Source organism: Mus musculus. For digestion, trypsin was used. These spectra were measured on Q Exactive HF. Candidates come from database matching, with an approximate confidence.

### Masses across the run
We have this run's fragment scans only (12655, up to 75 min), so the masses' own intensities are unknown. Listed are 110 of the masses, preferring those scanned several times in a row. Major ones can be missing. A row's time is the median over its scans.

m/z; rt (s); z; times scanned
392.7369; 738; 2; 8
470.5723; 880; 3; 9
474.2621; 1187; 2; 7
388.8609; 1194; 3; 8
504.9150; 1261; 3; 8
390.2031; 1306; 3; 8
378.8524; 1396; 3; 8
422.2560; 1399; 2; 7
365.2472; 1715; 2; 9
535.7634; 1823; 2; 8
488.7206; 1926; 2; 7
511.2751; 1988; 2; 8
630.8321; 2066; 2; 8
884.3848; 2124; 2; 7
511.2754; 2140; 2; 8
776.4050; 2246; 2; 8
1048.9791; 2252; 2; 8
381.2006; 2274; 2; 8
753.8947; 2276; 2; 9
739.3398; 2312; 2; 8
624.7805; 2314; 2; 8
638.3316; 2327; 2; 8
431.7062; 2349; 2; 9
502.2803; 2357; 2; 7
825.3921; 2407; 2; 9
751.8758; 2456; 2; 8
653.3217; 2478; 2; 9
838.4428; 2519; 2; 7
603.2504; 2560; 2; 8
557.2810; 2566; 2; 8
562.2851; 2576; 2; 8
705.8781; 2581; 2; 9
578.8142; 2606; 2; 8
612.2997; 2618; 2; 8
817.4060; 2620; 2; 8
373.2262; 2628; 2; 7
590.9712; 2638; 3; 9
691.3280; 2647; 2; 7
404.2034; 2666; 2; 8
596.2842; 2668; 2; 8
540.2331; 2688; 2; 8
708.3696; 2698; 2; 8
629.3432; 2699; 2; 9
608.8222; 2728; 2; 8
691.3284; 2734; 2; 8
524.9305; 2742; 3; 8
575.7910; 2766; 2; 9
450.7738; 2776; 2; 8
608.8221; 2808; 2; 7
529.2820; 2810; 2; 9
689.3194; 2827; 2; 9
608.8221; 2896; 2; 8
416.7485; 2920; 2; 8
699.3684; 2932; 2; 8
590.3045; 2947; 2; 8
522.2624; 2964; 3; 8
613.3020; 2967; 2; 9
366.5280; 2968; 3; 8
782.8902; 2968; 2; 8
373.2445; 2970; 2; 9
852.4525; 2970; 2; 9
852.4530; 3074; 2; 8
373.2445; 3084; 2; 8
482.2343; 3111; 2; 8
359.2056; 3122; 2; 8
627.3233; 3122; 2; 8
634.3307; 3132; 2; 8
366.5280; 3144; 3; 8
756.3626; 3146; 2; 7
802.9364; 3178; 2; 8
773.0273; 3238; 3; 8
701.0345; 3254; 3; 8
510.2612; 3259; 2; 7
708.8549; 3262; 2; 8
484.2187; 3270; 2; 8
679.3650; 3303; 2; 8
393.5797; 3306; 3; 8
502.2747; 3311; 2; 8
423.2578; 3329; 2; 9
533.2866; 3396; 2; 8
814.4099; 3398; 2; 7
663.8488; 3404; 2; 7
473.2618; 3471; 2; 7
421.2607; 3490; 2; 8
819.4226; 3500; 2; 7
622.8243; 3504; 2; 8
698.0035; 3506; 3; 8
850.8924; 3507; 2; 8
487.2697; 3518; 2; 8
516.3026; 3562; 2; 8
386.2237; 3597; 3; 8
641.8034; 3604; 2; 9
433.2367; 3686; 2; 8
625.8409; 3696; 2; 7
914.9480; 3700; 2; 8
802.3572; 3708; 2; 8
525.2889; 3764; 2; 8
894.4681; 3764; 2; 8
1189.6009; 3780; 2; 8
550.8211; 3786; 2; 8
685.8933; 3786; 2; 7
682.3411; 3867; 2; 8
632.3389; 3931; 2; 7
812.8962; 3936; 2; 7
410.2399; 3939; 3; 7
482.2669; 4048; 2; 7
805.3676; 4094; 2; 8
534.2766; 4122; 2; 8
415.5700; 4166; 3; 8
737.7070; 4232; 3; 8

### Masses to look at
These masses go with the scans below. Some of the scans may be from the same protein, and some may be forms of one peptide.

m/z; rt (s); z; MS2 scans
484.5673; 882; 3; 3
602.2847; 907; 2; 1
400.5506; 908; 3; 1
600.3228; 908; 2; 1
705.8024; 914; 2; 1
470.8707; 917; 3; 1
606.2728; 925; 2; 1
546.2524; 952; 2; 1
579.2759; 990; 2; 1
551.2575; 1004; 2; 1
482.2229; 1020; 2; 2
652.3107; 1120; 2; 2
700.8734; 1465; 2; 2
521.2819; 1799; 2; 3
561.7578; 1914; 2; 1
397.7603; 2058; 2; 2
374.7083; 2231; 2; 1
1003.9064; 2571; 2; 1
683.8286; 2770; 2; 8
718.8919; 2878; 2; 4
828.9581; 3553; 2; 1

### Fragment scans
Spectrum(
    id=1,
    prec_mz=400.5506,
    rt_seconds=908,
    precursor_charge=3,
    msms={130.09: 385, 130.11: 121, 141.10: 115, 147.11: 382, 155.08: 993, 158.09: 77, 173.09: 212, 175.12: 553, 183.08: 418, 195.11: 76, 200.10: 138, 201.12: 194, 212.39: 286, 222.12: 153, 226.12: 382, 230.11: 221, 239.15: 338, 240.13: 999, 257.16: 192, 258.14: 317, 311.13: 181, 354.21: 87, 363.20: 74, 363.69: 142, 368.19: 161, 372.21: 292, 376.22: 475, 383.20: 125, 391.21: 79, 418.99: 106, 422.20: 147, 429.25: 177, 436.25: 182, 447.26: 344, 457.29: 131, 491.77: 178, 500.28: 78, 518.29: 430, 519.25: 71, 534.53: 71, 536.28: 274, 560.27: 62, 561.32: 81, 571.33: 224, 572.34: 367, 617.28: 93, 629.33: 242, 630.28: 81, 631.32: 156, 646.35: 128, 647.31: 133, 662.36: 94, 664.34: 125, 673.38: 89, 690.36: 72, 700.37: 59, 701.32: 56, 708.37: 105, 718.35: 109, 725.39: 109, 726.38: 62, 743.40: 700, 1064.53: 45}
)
Marked peaks: 147.11 y1, 376.22 y3, 447.26 y4, 518.29 y5, 646.35 y6, 743.40 y7, 372.21 y7²⁺, 436.25 y8²⁺, 500.28 y9²⁺, 130.09 y1-NH3, 257.16 y2-H2O, 258.14 y2-NH3, 429.25 y4-H2O, 629.33 y6-NH3, 725.39 y7-H2O, 726.38 y7-NH3, 363.20 y7-H2O²⁺, 363.69 y7-NH3²⁺, 491.77 y9-NH3²⁺, 183.08 b2-H2O, 311.13 b3-H2O, 536.28 b5-H2O, 664.34 b6-H2O, 368.19 b7-H2O²⁺, 173.09 a2, 200.10 int. AQ, 226.12 int. PQ, 230.11 int. TQ, 354.21 int. QKP
Best hit: EAQKPQAATQK [99%]

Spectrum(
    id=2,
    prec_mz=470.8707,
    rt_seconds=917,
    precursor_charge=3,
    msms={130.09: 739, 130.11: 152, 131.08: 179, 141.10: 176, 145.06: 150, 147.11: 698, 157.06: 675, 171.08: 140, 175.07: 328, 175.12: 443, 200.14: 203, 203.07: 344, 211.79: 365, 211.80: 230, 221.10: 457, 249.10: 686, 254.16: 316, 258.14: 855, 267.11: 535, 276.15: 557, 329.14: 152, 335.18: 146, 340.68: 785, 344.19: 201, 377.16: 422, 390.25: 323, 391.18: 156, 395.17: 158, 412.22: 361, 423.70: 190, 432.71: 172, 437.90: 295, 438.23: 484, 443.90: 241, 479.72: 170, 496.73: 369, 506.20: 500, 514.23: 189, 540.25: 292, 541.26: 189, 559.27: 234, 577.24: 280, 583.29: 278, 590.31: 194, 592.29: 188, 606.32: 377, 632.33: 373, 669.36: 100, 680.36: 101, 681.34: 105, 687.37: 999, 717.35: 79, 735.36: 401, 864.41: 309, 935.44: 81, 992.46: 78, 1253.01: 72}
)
Marked peaks: 175.12 y1, 390.25 y3, 606.32 y5, 735.36 y6, 864.41 y7, 432.71 y7²⁺, 935.44 y8, 992.46 y9, 496.73 y9²⁺, 540.25 y10²⁺, 203.07 b2, 717.35 y6-H2O, 423.70 y7-H2O²⁺, 175.07 a2
Best hit: SDESGAEETDKSR [99%]
Further peaks fit a co-eluting peptide: EHQEAKPAKDEK (3+), giving 147.11 y1, 267.11 b2, 276.15 y2, 391.18 y3, 395.17 b3, 590.31 y5, 687.37 y6

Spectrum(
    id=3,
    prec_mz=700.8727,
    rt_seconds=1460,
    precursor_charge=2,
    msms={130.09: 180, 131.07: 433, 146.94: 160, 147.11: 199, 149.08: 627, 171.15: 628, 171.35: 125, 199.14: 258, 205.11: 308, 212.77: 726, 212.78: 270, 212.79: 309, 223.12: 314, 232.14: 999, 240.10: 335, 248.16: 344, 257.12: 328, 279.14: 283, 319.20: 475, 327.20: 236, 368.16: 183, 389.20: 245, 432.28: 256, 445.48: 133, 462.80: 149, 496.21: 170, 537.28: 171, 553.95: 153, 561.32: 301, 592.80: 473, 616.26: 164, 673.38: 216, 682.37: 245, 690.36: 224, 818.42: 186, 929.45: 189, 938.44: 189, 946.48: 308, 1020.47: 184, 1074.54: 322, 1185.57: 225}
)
Marked peaks: 147.11 y1, 248.16 y2, 319.20 y3, 432.28 y4, 561.32 y5, 690.36 y6, 818.42 y7, 946.48 y8, 1074.54 y9, 199.14 b2, 327.20 b3, 130.09 y1-NH3, 929.45 y8-NH3, 1185.57 y10-NH3, 592.80 y10-H2O²⁺, 171.15 a2
Best hit: VVQQQQEEIATK [99%]

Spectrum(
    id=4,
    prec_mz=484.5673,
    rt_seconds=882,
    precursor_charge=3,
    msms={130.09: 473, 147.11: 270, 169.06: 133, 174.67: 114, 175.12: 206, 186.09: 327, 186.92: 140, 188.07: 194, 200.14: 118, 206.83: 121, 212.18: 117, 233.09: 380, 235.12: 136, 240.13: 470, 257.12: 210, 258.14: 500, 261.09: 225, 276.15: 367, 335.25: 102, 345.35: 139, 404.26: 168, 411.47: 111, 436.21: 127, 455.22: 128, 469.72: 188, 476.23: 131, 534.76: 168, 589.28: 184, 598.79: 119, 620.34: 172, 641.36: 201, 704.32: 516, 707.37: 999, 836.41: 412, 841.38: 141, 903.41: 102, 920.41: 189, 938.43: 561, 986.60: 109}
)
Marked peaks: 147.11 y1, 276.15 y2, 476.23 y4, 704.32 y7, 841.38 y8, 938.43 y9, 469.72 y9²⁺, 257.12 b3, 130.09 y1-NH3, 258.14 y2-H2O, 920.41 y9-H2O, 589.28 y11-H2O²⁺
Best hit: AGQEKPHGGNAEEK [99%]

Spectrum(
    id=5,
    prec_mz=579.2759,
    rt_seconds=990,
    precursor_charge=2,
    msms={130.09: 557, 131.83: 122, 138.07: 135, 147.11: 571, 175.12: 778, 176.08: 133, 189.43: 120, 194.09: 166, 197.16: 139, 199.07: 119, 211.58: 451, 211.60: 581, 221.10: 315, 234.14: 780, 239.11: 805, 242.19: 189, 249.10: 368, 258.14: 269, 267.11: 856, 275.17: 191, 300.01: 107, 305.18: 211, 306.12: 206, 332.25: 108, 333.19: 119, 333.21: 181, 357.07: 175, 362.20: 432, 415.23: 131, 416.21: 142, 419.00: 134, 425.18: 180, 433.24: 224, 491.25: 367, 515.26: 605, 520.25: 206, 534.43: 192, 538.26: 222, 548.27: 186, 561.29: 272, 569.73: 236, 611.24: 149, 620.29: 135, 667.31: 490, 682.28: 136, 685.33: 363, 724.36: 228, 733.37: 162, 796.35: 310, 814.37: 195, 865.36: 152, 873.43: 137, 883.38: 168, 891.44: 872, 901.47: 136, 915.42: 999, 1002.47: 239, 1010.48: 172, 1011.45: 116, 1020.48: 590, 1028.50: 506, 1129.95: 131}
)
Marked peaks: 147.11 y1, 275.17 y2, 362.20 y3, 491.25 y4, 620.29 y5, 733.37 y6, 891.44 y8, 1020.48 y9, 267.11 b2, 425.18 b4, 538.26 b5, 667.31 b6, 796.35 b7, 883.38 b8, 130.09 y1-NH3, 258.14 y2-NH3, 873.43 y8-H2O, 1002.47 y9-H2O, 249.10 b2-H2O, 306.12 b3-H2O, 520.25 b5-H2O, 865.36 b8-H2O, 239.11 a2
Best hit: HEGTIEESQK [99%]
Further peaks fit a co-eluting peptide: KLTEHDQASK (2+), giving 234.14 y2, 242.19 b2, 305.18 y3, 685.33 y6, 724.36 b6, 814.37 y7, 915.42 y8, 1010.48 b9, 1028.50 y9

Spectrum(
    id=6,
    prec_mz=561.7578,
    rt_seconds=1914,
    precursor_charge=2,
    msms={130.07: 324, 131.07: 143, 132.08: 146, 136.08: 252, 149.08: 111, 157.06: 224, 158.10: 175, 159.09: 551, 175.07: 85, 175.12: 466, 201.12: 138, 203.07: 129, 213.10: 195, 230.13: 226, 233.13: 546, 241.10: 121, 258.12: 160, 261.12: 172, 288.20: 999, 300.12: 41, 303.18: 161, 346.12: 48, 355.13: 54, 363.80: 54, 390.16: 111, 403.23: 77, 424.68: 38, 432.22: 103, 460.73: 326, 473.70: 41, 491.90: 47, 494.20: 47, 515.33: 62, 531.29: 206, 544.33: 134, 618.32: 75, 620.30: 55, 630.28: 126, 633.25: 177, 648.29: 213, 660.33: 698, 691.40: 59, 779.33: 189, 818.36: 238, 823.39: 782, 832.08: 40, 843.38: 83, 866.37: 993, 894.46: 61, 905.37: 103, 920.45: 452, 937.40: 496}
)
Marked peaks: 175.12 y1, 288.20 y2, 403.23 y3, 531.29 y4, 660.33 y5, 823.39 y6, 920.45 y7, 460.73 y7²⁺, 203.07 b2, 300.12 b3, 175.07 a2, 390.16 int. PYE, 633.25 int. PYEQD, 136.08 imm(Y)
Best hit: SDPYEQDIR [99%]
Further peaks fit a co-eluting peptide: WASMSEEQR (2+), giving 258.12 b2, 303.18 y2, 432.22 y3, 648.29 y5, 779.33 y6, 866.37 y7, 937.40 y8

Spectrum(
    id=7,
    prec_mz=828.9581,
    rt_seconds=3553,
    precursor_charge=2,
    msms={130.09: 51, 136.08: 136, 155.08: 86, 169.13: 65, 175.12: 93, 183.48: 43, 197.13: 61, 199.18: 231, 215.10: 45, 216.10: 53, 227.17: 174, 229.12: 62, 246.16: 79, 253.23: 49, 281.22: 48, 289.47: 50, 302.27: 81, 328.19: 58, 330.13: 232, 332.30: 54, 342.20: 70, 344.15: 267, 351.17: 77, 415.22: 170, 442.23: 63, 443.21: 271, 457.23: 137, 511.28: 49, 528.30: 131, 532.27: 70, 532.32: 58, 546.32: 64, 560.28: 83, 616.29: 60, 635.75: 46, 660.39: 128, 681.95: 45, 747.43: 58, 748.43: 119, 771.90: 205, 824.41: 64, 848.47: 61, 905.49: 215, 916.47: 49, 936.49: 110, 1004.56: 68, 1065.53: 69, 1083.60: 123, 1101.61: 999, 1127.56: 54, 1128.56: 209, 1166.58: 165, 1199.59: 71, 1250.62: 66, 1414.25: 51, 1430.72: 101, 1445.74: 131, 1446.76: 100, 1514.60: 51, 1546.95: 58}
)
Marked peaks: 660.39 y6, 747.43 y7, 848.47 y8, 905.49 y9, 1004.56 y10, 1101.61 y11, 1430.72 y14, 227.17 b2, 342.20 b3, 457.23 b4, 130.09 y1-NH3, 1083.60 y11-H2O, 199.18 a2, 330.13 int. DDV, 344.15 int. LDD, 442.23 int. PVGTS, 443.21 int. LDDV
Best hit: ILDDVPVGTSPTTTLK [99%]

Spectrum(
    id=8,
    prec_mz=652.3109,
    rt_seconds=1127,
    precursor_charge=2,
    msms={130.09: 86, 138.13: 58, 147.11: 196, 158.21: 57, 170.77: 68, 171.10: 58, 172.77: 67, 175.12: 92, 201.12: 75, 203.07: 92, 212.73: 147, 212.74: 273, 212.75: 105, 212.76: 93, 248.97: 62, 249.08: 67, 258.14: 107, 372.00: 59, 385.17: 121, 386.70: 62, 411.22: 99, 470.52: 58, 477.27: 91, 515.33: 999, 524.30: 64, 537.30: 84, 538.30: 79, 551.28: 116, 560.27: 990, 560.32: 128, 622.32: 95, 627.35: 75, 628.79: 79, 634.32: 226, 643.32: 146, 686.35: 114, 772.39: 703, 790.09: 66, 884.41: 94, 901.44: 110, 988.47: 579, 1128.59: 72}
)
Marked peaks: 147.11 y1, 560.32 y4, 772.39 y6, 386.70 y6²⁺, 901.44 y7, 988.47 y8, 551.28 y9²⁺, 203.07 b2, 130.09 y1-NH3, 258.14 y2-NH3, 884.41 y7-NH3, 385.17 b4-H2O
Best hit: SDISEPDREQK [99%]

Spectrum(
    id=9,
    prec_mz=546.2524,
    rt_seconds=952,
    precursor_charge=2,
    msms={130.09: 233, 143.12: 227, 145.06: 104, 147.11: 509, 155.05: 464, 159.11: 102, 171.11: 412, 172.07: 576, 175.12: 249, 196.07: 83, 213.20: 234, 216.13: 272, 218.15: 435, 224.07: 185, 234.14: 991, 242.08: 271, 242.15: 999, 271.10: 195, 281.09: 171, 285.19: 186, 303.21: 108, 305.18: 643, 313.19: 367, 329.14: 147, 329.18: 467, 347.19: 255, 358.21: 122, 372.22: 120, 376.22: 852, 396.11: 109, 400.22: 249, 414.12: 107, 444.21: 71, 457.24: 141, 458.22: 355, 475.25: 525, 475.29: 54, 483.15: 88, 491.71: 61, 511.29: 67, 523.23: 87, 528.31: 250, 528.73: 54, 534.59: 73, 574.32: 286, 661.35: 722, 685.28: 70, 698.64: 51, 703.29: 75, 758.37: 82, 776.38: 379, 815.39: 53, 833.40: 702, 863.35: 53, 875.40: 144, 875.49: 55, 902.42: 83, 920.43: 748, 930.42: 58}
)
Marked peaks: 147.11 y1, 218.15 y2, 347.19 y3, 475.25 y4, 574.32 y5, 661.35 y6, 776.38 y7, 833.40 y8, 920.43 y9, 172.07 b2, 130.09 y1-NH3, 329.18 y3-H2O, 457.24 y4-H2O, 458.22 y4-NH3, 758.37 y7-H2O, 815.39 y8-H2O, 902.42 y9-H2O, 155.05 b2-NH3, 242.08 b3-NH3, 414.12 b5-NH3, 145.06 int. SG, 329.14 int. QEA, 444.21 int. SVQE
Best hit: GNSGDSVQEAK [99%]

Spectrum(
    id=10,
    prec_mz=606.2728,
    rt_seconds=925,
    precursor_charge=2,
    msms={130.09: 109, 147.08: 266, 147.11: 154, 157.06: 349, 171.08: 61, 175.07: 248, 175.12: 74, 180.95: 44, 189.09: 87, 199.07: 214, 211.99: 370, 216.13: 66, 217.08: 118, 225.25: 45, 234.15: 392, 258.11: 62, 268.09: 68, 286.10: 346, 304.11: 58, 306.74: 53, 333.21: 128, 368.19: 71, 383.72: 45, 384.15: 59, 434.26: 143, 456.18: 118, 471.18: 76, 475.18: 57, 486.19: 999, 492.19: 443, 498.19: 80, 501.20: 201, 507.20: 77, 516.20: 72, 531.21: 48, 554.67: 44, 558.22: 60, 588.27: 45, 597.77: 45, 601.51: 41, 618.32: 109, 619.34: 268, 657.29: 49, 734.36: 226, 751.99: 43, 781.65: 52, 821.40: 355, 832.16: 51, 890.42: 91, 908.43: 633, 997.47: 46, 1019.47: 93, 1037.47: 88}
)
Marked peaks: 147.11 y1, 234.15 y2, 333.21 y3, 434.26 y4, 619.34 y6, 734.36 y7, 821.40 y8, 908.43 y9, 1037.47 y10, 175.07 b2, 304.11 b3, 130.09 y1-NH3, 216.13 y2-H2O, 890.42 y9-H2O, 1019.47 y10-H2O, 157.06 b2-H2O, 286.10 b3-H2O, 147.08 a2, 189.09 int. SE-CO, 199.07 int. SE-H2O, 217.08 int. SE
Best hit: SSESSDGQTVSK [99%]

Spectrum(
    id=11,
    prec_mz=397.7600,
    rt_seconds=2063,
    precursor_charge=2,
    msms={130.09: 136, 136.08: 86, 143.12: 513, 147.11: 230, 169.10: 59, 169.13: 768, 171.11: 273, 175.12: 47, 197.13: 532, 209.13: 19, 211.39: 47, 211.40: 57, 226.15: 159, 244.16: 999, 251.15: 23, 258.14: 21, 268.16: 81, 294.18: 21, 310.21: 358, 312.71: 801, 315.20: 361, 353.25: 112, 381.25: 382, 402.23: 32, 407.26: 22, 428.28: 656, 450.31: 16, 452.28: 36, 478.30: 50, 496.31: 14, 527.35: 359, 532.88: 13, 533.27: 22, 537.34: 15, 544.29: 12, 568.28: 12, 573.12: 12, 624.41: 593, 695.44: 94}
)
Marked peaks: 147.11 y1, 244.16 y2, 315.20 y3, 428.28 y4, 527.35 y5, 624.41 y6, 312.71 y6²⁺, 695.44 y7, 171.11 b2, 268.16 b3, 130.09 y1-NH3, 226.15 y2-H2O, 143.12 a2, 169.10 int. AP, 169.13 int. PV-CO, 197.13 int. PV, 310.21 int. PVI, 381.25 int. APVI, 478.30 int. PVIAP
Best hit: VAPVIAPK [99%]

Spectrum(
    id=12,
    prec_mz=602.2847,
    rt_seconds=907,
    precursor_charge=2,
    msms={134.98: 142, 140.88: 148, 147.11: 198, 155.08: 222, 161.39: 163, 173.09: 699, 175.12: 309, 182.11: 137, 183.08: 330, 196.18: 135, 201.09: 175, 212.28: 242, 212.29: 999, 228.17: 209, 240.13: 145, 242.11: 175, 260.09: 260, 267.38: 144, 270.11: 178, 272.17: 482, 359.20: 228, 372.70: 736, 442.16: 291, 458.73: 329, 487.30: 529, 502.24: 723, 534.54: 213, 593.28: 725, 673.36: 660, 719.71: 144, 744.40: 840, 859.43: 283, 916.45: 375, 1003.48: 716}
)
Marked peaks: 175.12 y1, 272.17 y2, 359.20 y3, 487.30 y4, 673.36 y6, 744.40 y7, 372.70 y7²⁺, 859.43 y8, 916.45 y9, 458.73 y9²⁺, 1003.48 y10, 502.24 y10²⁺, 201.09 b2, 183.08 b2-H2O, 270.11 b3-H2O, 442.16 b5-H2O, 173.09 a2, 593.28 prec-H2O²⁺, 260.09 int. SGD
Best hit: EASGDAGEKSPR [99%]

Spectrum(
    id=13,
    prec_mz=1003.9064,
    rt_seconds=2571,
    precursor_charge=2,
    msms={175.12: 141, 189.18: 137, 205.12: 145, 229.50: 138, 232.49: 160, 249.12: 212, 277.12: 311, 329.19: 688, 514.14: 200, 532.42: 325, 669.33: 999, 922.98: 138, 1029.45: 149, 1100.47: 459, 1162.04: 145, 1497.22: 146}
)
Marked peaks: 175.12 y1, 329.19 y3, 669.33 y6, 1029.45 y9, 1100.47 y10, 277.12 b2, 249.12 a2
Best hit: FEEDDGDVAMNDPQDGPR [90%]

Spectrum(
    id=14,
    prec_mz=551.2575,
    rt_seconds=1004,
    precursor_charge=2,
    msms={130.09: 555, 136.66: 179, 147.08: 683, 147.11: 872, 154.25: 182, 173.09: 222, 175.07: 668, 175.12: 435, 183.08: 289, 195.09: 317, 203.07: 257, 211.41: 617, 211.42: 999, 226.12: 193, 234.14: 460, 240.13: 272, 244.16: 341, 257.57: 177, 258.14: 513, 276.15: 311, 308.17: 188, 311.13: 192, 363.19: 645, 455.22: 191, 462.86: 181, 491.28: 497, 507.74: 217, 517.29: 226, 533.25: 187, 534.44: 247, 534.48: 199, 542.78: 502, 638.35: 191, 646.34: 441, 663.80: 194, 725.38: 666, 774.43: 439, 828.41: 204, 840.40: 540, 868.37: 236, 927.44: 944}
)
Marked peaks: 147.11 y1, 276.15 y2, 363.19 y3, 491.28 y4, 638.35 y5, 725.38 y6, 840.40 y7, 927.44 y8, 507.74 y9²⁺, 175.07 b2, 130.09 y1-NH3, 258.14 y2-H2O, 455.22 y8-H2O²⁺, 147.08 a2, 203.07 int. SD
Best hit: SSSDSFKSEK [99%]

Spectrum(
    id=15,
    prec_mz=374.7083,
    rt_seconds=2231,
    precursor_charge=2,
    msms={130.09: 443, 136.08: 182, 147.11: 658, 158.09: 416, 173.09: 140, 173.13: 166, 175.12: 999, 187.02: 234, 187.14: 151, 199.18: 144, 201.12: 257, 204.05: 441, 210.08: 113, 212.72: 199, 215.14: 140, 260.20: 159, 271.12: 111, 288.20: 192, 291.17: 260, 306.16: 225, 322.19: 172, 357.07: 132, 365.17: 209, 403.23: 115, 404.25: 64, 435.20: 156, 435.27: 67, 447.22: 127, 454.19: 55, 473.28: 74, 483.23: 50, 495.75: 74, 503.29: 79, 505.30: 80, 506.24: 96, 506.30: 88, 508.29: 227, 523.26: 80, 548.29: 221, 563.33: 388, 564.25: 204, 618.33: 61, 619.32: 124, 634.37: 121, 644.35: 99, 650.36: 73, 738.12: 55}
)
Marked peaks: 175.12 y1, 322.19 y2, 435.27 y3, 506.30 y4, 563.33 y5, 634.37 y6, 158.09 a2
Best hit: NAGAIFR [99%]

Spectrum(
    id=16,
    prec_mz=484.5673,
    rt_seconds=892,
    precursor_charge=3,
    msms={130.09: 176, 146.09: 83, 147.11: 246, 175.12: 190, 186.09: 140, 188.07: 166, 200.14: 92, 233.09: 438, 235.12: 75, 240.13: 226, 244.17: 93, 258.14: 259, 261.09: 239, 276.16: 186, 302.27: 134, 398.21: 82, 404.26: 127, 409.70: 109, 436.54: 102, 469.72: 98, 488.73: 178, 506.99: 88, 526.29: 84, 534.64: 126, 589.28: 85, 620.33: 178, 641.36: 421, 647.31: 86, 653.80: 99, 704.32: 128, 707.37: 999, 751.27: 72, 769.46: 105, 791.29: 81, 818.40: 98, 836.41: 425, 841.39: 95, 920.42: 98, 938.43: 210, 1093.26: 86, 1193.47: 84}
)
The same precursor as scan 4 and at about the same time. The peaks in common include that scan's y1, y2, y7, y8, y9 and y9²⁺.
Marked peaks: 147.11 y1, 276.16 y2, 647.31 y6, 704.32 y7, 841.39 y8, 938.43 y9, 469.72 y9²⁺, 488.73 b10²⁺, 130.09 y1-NH3, 258.14 y2-H2O, 920.42 y9-H2O, 589.28 y11-H2O²⁺, 653.80 y12-NH3²⁺
Best hit: AGQEKPHGGNAEEK [99%]

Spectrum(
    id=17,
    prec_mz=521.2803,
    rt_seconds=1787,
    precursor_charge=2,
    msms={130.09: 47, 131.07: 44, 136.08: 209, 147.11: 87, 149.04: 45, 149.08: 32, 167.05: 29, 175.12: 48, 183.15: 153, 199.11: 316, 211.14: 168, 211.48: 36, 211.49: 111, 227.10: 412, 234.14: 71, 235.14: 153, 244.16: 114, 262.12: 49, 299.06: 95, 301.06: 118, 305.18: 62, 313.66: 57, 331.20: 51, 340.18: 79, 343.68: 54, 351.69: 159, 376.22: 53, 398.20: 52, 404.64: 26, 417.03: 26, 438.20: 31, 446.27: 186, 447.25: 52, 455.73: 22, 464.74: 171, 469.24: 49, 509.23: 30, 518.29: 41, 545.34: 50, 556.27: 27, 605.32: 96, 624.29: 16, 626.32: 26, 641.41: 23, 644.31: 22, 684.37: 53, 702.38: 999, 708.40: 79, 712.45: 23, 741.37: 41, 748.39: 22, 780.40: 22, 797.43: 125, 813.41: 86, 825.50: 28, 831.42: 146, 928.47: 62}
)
Marked peaks: 147.11 y1, 234.14 y2, 305.18 y3, 376.22 y4, 447.25 y5, 518.29 y6, 605.32 y7, 702.38 y8, 351.69 y8²⁺, 831.42 y9, 928.47 y10, 464.74 y10²⁺, 211.14 b2, 340.18 b3, 130.09 y1-NH3, 684.37 y8-H2O, 813.41 y9-H2O, 455.73 y10-H2O²⁺, 183.15 a2, 199.11 int. PE-CO, 227.10 int. PE, 398.20 int. PSAAA, 469.24 int. PSAAAA
Best hit: LPEPSAAAASK [99%]

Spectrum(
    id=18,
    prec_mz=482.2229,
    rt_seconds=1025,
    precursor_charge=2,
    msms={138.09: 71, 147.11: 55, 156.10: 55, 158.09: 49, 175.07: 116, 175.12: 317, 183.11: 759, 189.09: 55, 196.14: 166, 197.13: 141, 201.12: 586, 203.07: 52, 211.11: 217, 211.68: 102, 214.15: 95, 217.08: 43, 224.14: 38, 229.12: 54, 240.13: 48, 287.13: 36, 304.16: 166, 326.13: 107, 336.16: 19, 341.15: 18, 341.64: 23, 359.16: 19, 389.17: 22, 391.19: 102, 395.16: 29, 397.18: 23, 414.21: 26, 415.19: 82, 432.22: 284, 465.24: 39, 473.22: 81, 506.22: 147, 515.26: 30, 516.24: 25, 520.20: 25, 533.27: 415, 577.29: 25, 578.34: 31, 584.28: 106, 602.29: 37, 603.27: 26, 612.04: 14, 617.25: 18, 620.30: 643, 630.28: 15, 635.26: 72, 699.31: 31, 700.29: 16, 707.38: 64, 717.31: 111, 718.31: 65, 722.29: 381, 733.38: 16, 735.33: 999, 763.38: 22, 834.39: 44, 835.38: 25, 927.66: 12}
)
Marked peaks: 175.12 y1, 304.16 y2, 391.19 y3, 506.22 y4, 635.26 y5, 722.29 y6, 835.38 y7, 158.09 y1-NH3, 287.13 y2-NH3, 617.25 y5-H2O, 224.14 b2-H2O, 214.15 a2, 473.22 prec-H2O²⁺
Best hit: QISEDSER [99%]

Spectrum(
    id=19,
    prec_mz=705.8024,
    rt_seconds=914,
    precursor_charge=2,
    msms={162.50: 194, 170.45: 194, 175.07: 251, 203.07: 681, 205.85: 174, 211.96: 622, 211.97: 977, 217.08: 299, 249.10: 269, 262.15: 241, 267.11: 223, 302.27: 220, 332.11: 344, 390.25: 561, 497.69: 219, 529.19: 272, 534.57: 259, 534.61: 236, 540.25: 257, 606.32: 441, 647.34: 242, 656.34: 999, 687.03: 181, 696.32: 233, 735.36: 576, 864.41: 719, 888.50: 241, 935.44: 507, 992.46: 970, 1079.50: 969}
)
Same neutral mass as scan 2, at another charge and at about the same time. The peaks in common include scan 2's b2, y3, y5, y6, y7, y8, y9 and y10²⁺.
Marked peaks: 262.15 y2, 390.25 y3, 606.32 y5, 735.36 y6, 864.41 y7, 935.44 y8, 992.46 y9, 1079.50 y10, 540.25 y10²⁺, 203.07 b2, 332.11 b3, 529.19 b6-H2O, 175.07 a2, 217.08 int. ES
Best hit: SDESGAEETDKSR [99%]

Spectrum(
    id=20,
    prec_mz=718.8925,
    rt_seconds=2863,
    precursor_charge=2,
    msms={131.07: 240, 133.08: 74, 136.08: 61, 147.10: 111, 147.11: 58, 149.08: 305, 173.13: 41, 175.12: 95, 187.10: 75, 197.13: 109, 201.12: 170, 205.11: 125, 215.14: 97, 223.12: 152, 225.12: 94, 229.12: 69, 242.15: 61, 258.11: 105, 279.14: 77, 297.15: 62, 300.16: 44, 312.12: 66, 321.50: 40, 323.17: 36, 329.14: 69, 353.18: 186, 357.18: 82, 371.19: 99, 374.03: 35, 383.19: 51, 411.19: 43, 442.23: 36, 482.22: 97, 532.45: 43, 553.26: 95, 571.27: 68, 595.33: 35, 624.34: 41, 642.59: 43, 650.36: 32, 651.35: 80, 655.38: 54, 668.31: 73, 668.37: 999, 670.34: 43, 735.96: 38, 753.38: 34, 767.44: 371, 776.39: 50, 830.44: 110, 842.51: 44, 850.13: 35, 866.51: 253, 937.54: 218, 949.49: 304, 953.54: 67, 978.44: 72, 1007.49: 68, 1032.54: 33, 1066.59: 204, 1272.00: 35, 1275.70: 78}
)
Marked peaks: 175.12 y1, 668.37 y6, 767.44 y7, 866.51 y8, 937.54 y9, 1066.59 y10, 371.19 b3, 571.27 b5, 670.34 b6, 650.36 y6-H2O, 651.35 y6-NH3, 225.12 b2-H2O, 353.18 b3-H2O, 482.22 b4-H2O, 553.26 b5-H2O, 215.14 a2, 197.13 int. VP, 242.15 int. LQ, 258.11 int. QE, 300.16 int. EAV, 329.14 int. QEA, 442.23 int. LQEA
Best hit: ELQEAVVPPTTPR [99%]

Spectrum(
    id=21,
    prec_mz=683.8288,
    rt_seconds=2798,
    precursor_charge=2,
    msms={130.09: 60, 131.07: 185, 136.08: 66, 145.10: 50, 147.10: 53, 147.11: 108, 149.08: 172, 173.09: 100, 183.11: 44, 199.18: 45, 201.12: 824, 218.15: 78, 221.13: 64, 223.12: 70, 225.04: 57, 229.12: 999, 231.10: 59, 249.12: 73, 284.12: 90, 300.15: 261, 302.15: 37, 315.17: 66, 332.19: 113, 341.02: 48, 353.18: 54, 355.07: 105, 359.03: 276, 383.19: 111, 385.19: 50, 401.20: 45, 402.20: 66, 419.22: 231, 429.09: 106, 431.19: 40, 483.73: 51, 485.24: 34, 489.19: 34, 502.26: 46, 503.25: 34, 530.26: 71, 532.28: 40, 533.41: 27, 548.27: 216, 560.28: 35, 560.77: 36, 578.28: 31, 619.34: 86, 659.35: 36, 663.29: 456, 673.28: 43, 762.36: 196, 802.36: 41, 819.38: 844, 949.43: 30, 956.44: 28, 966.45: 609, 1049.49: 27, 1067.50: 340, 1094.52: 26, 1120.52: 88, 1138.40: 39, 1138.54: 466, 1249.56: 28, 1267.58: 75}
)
Marked peaks: no assignments
Best hit: no confident match

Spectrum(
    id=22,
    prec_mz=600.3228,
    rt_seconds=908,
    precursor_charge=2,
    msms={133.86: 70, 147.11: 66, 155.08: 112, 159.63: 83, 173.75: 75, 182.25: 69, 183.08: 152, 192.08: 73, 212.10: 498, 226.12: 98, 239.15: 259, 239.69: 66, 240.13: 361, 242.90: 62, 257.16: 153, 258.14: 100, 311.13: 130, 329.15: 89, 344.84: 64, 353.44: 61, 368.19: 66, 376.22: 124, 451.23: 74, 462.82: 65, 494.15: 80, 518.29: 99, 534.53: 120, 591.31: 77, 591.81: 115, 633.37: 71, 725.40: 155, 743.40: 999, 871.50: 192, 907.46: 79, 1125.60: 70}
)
Same neutral mass as scan 1, in a different charge state and at about the same time. Recurring here: that scan's y1, y3, y5 and y7.
Marked peaks: 147.11 y1, 376.22 y3, 518.29 y5, 743.40 y7, 871.50 y8, 329.15 b3, 257.16 y2-H2O, 258.14 y2-NH3, 725.40 y7-H2O, 183.08 b2-H2O, 311.13 b3-H2O, 368.19 b7-H2O²⁺, 907.46 b9-H2O, 591.31 prec-H2O²⁺, 591.81 prec-NH3²⁺, 226.12 int. PQ
Best hit: EAQKPQAATQK [99%]

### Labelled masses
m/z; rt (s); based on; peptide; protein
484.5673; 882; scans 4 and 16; AGQEKPHGGNAEEK; Spen
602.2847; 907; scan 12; EASGDAGEKSPR; Ddx21
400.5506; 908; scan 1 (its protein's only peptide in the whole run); EAQKPQAATQK; Sugp1 (rests on one peptide)
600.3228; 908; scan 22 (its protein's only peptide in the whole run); EAQKPQAATQK; Sugp1 (rests on one peptide)
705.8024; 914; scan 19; SDESGAEETDKSR; Thoc2
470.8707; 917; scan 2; SDESGAEETDKSR; Thoc2
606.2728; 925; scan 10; SSESSDGQTVSK; Znf280c
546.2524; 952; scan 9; GNSGDSVQEAK; Spen
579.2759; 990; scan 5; HEGTIEESQK; Znf280c
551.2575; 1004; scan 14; SSSDSFKSEK; Thoc2
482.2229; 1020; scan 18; QISEDSER; Spen
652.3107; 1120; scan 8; SDISEPDREQK; Thoc2
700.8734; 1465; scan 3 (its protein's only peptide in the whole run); VVQQQQEEIATK; Ints4 (rests on one peptide)
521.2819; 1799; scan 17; LPEPSAAAASK; Spen
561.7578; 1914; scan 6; SDPYEQDIR; Spen
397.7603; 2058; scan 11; VAPVIAPK; Spen
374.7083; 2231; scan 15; NAGAIFR; Pdcd11
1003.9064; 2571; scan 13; FEEDDGDVAMNDPQDGPR; Nxf1
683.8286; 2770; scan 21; no label; -
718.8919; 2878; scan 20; ELQEAVVPPTTPR; Spen
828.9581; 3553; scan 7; ILDDVPVGTSPTTTLK; Pdcd11

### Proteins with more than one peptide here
- Scans 2, 8, 14 and 19: 3 peptides of THO complex subunit 2 (Thoc2, B1AZI6). These scans cover residues 1219-1231, 1398-1408 and 1541-1550 of its 1594 residues.
- Scans 4, 6, 9, 11, 16, 17, 18 and 20: 7 peptides of Msx2-interacting protein (Spen, Q62504). These scans cover residues 709-717, 1160-1173, 1265-1272, 1955-1967, 2189-2199, 2308-2318 and 2607-2614 of its 3644 residues.
- Scans 5 and 10: 2 peptides of Zinc finger protein 280C (Znf280c, Q6P3Y5). These scans cover residues 124-135 and 309-318 of its 742 residues.
- Scans 7 and 15: 2 peptides of Protein RRP5 homolog (Pdcd11, Q6NS46). These scans cover residues 379-385 and 1079-1094 of its 1862 residues.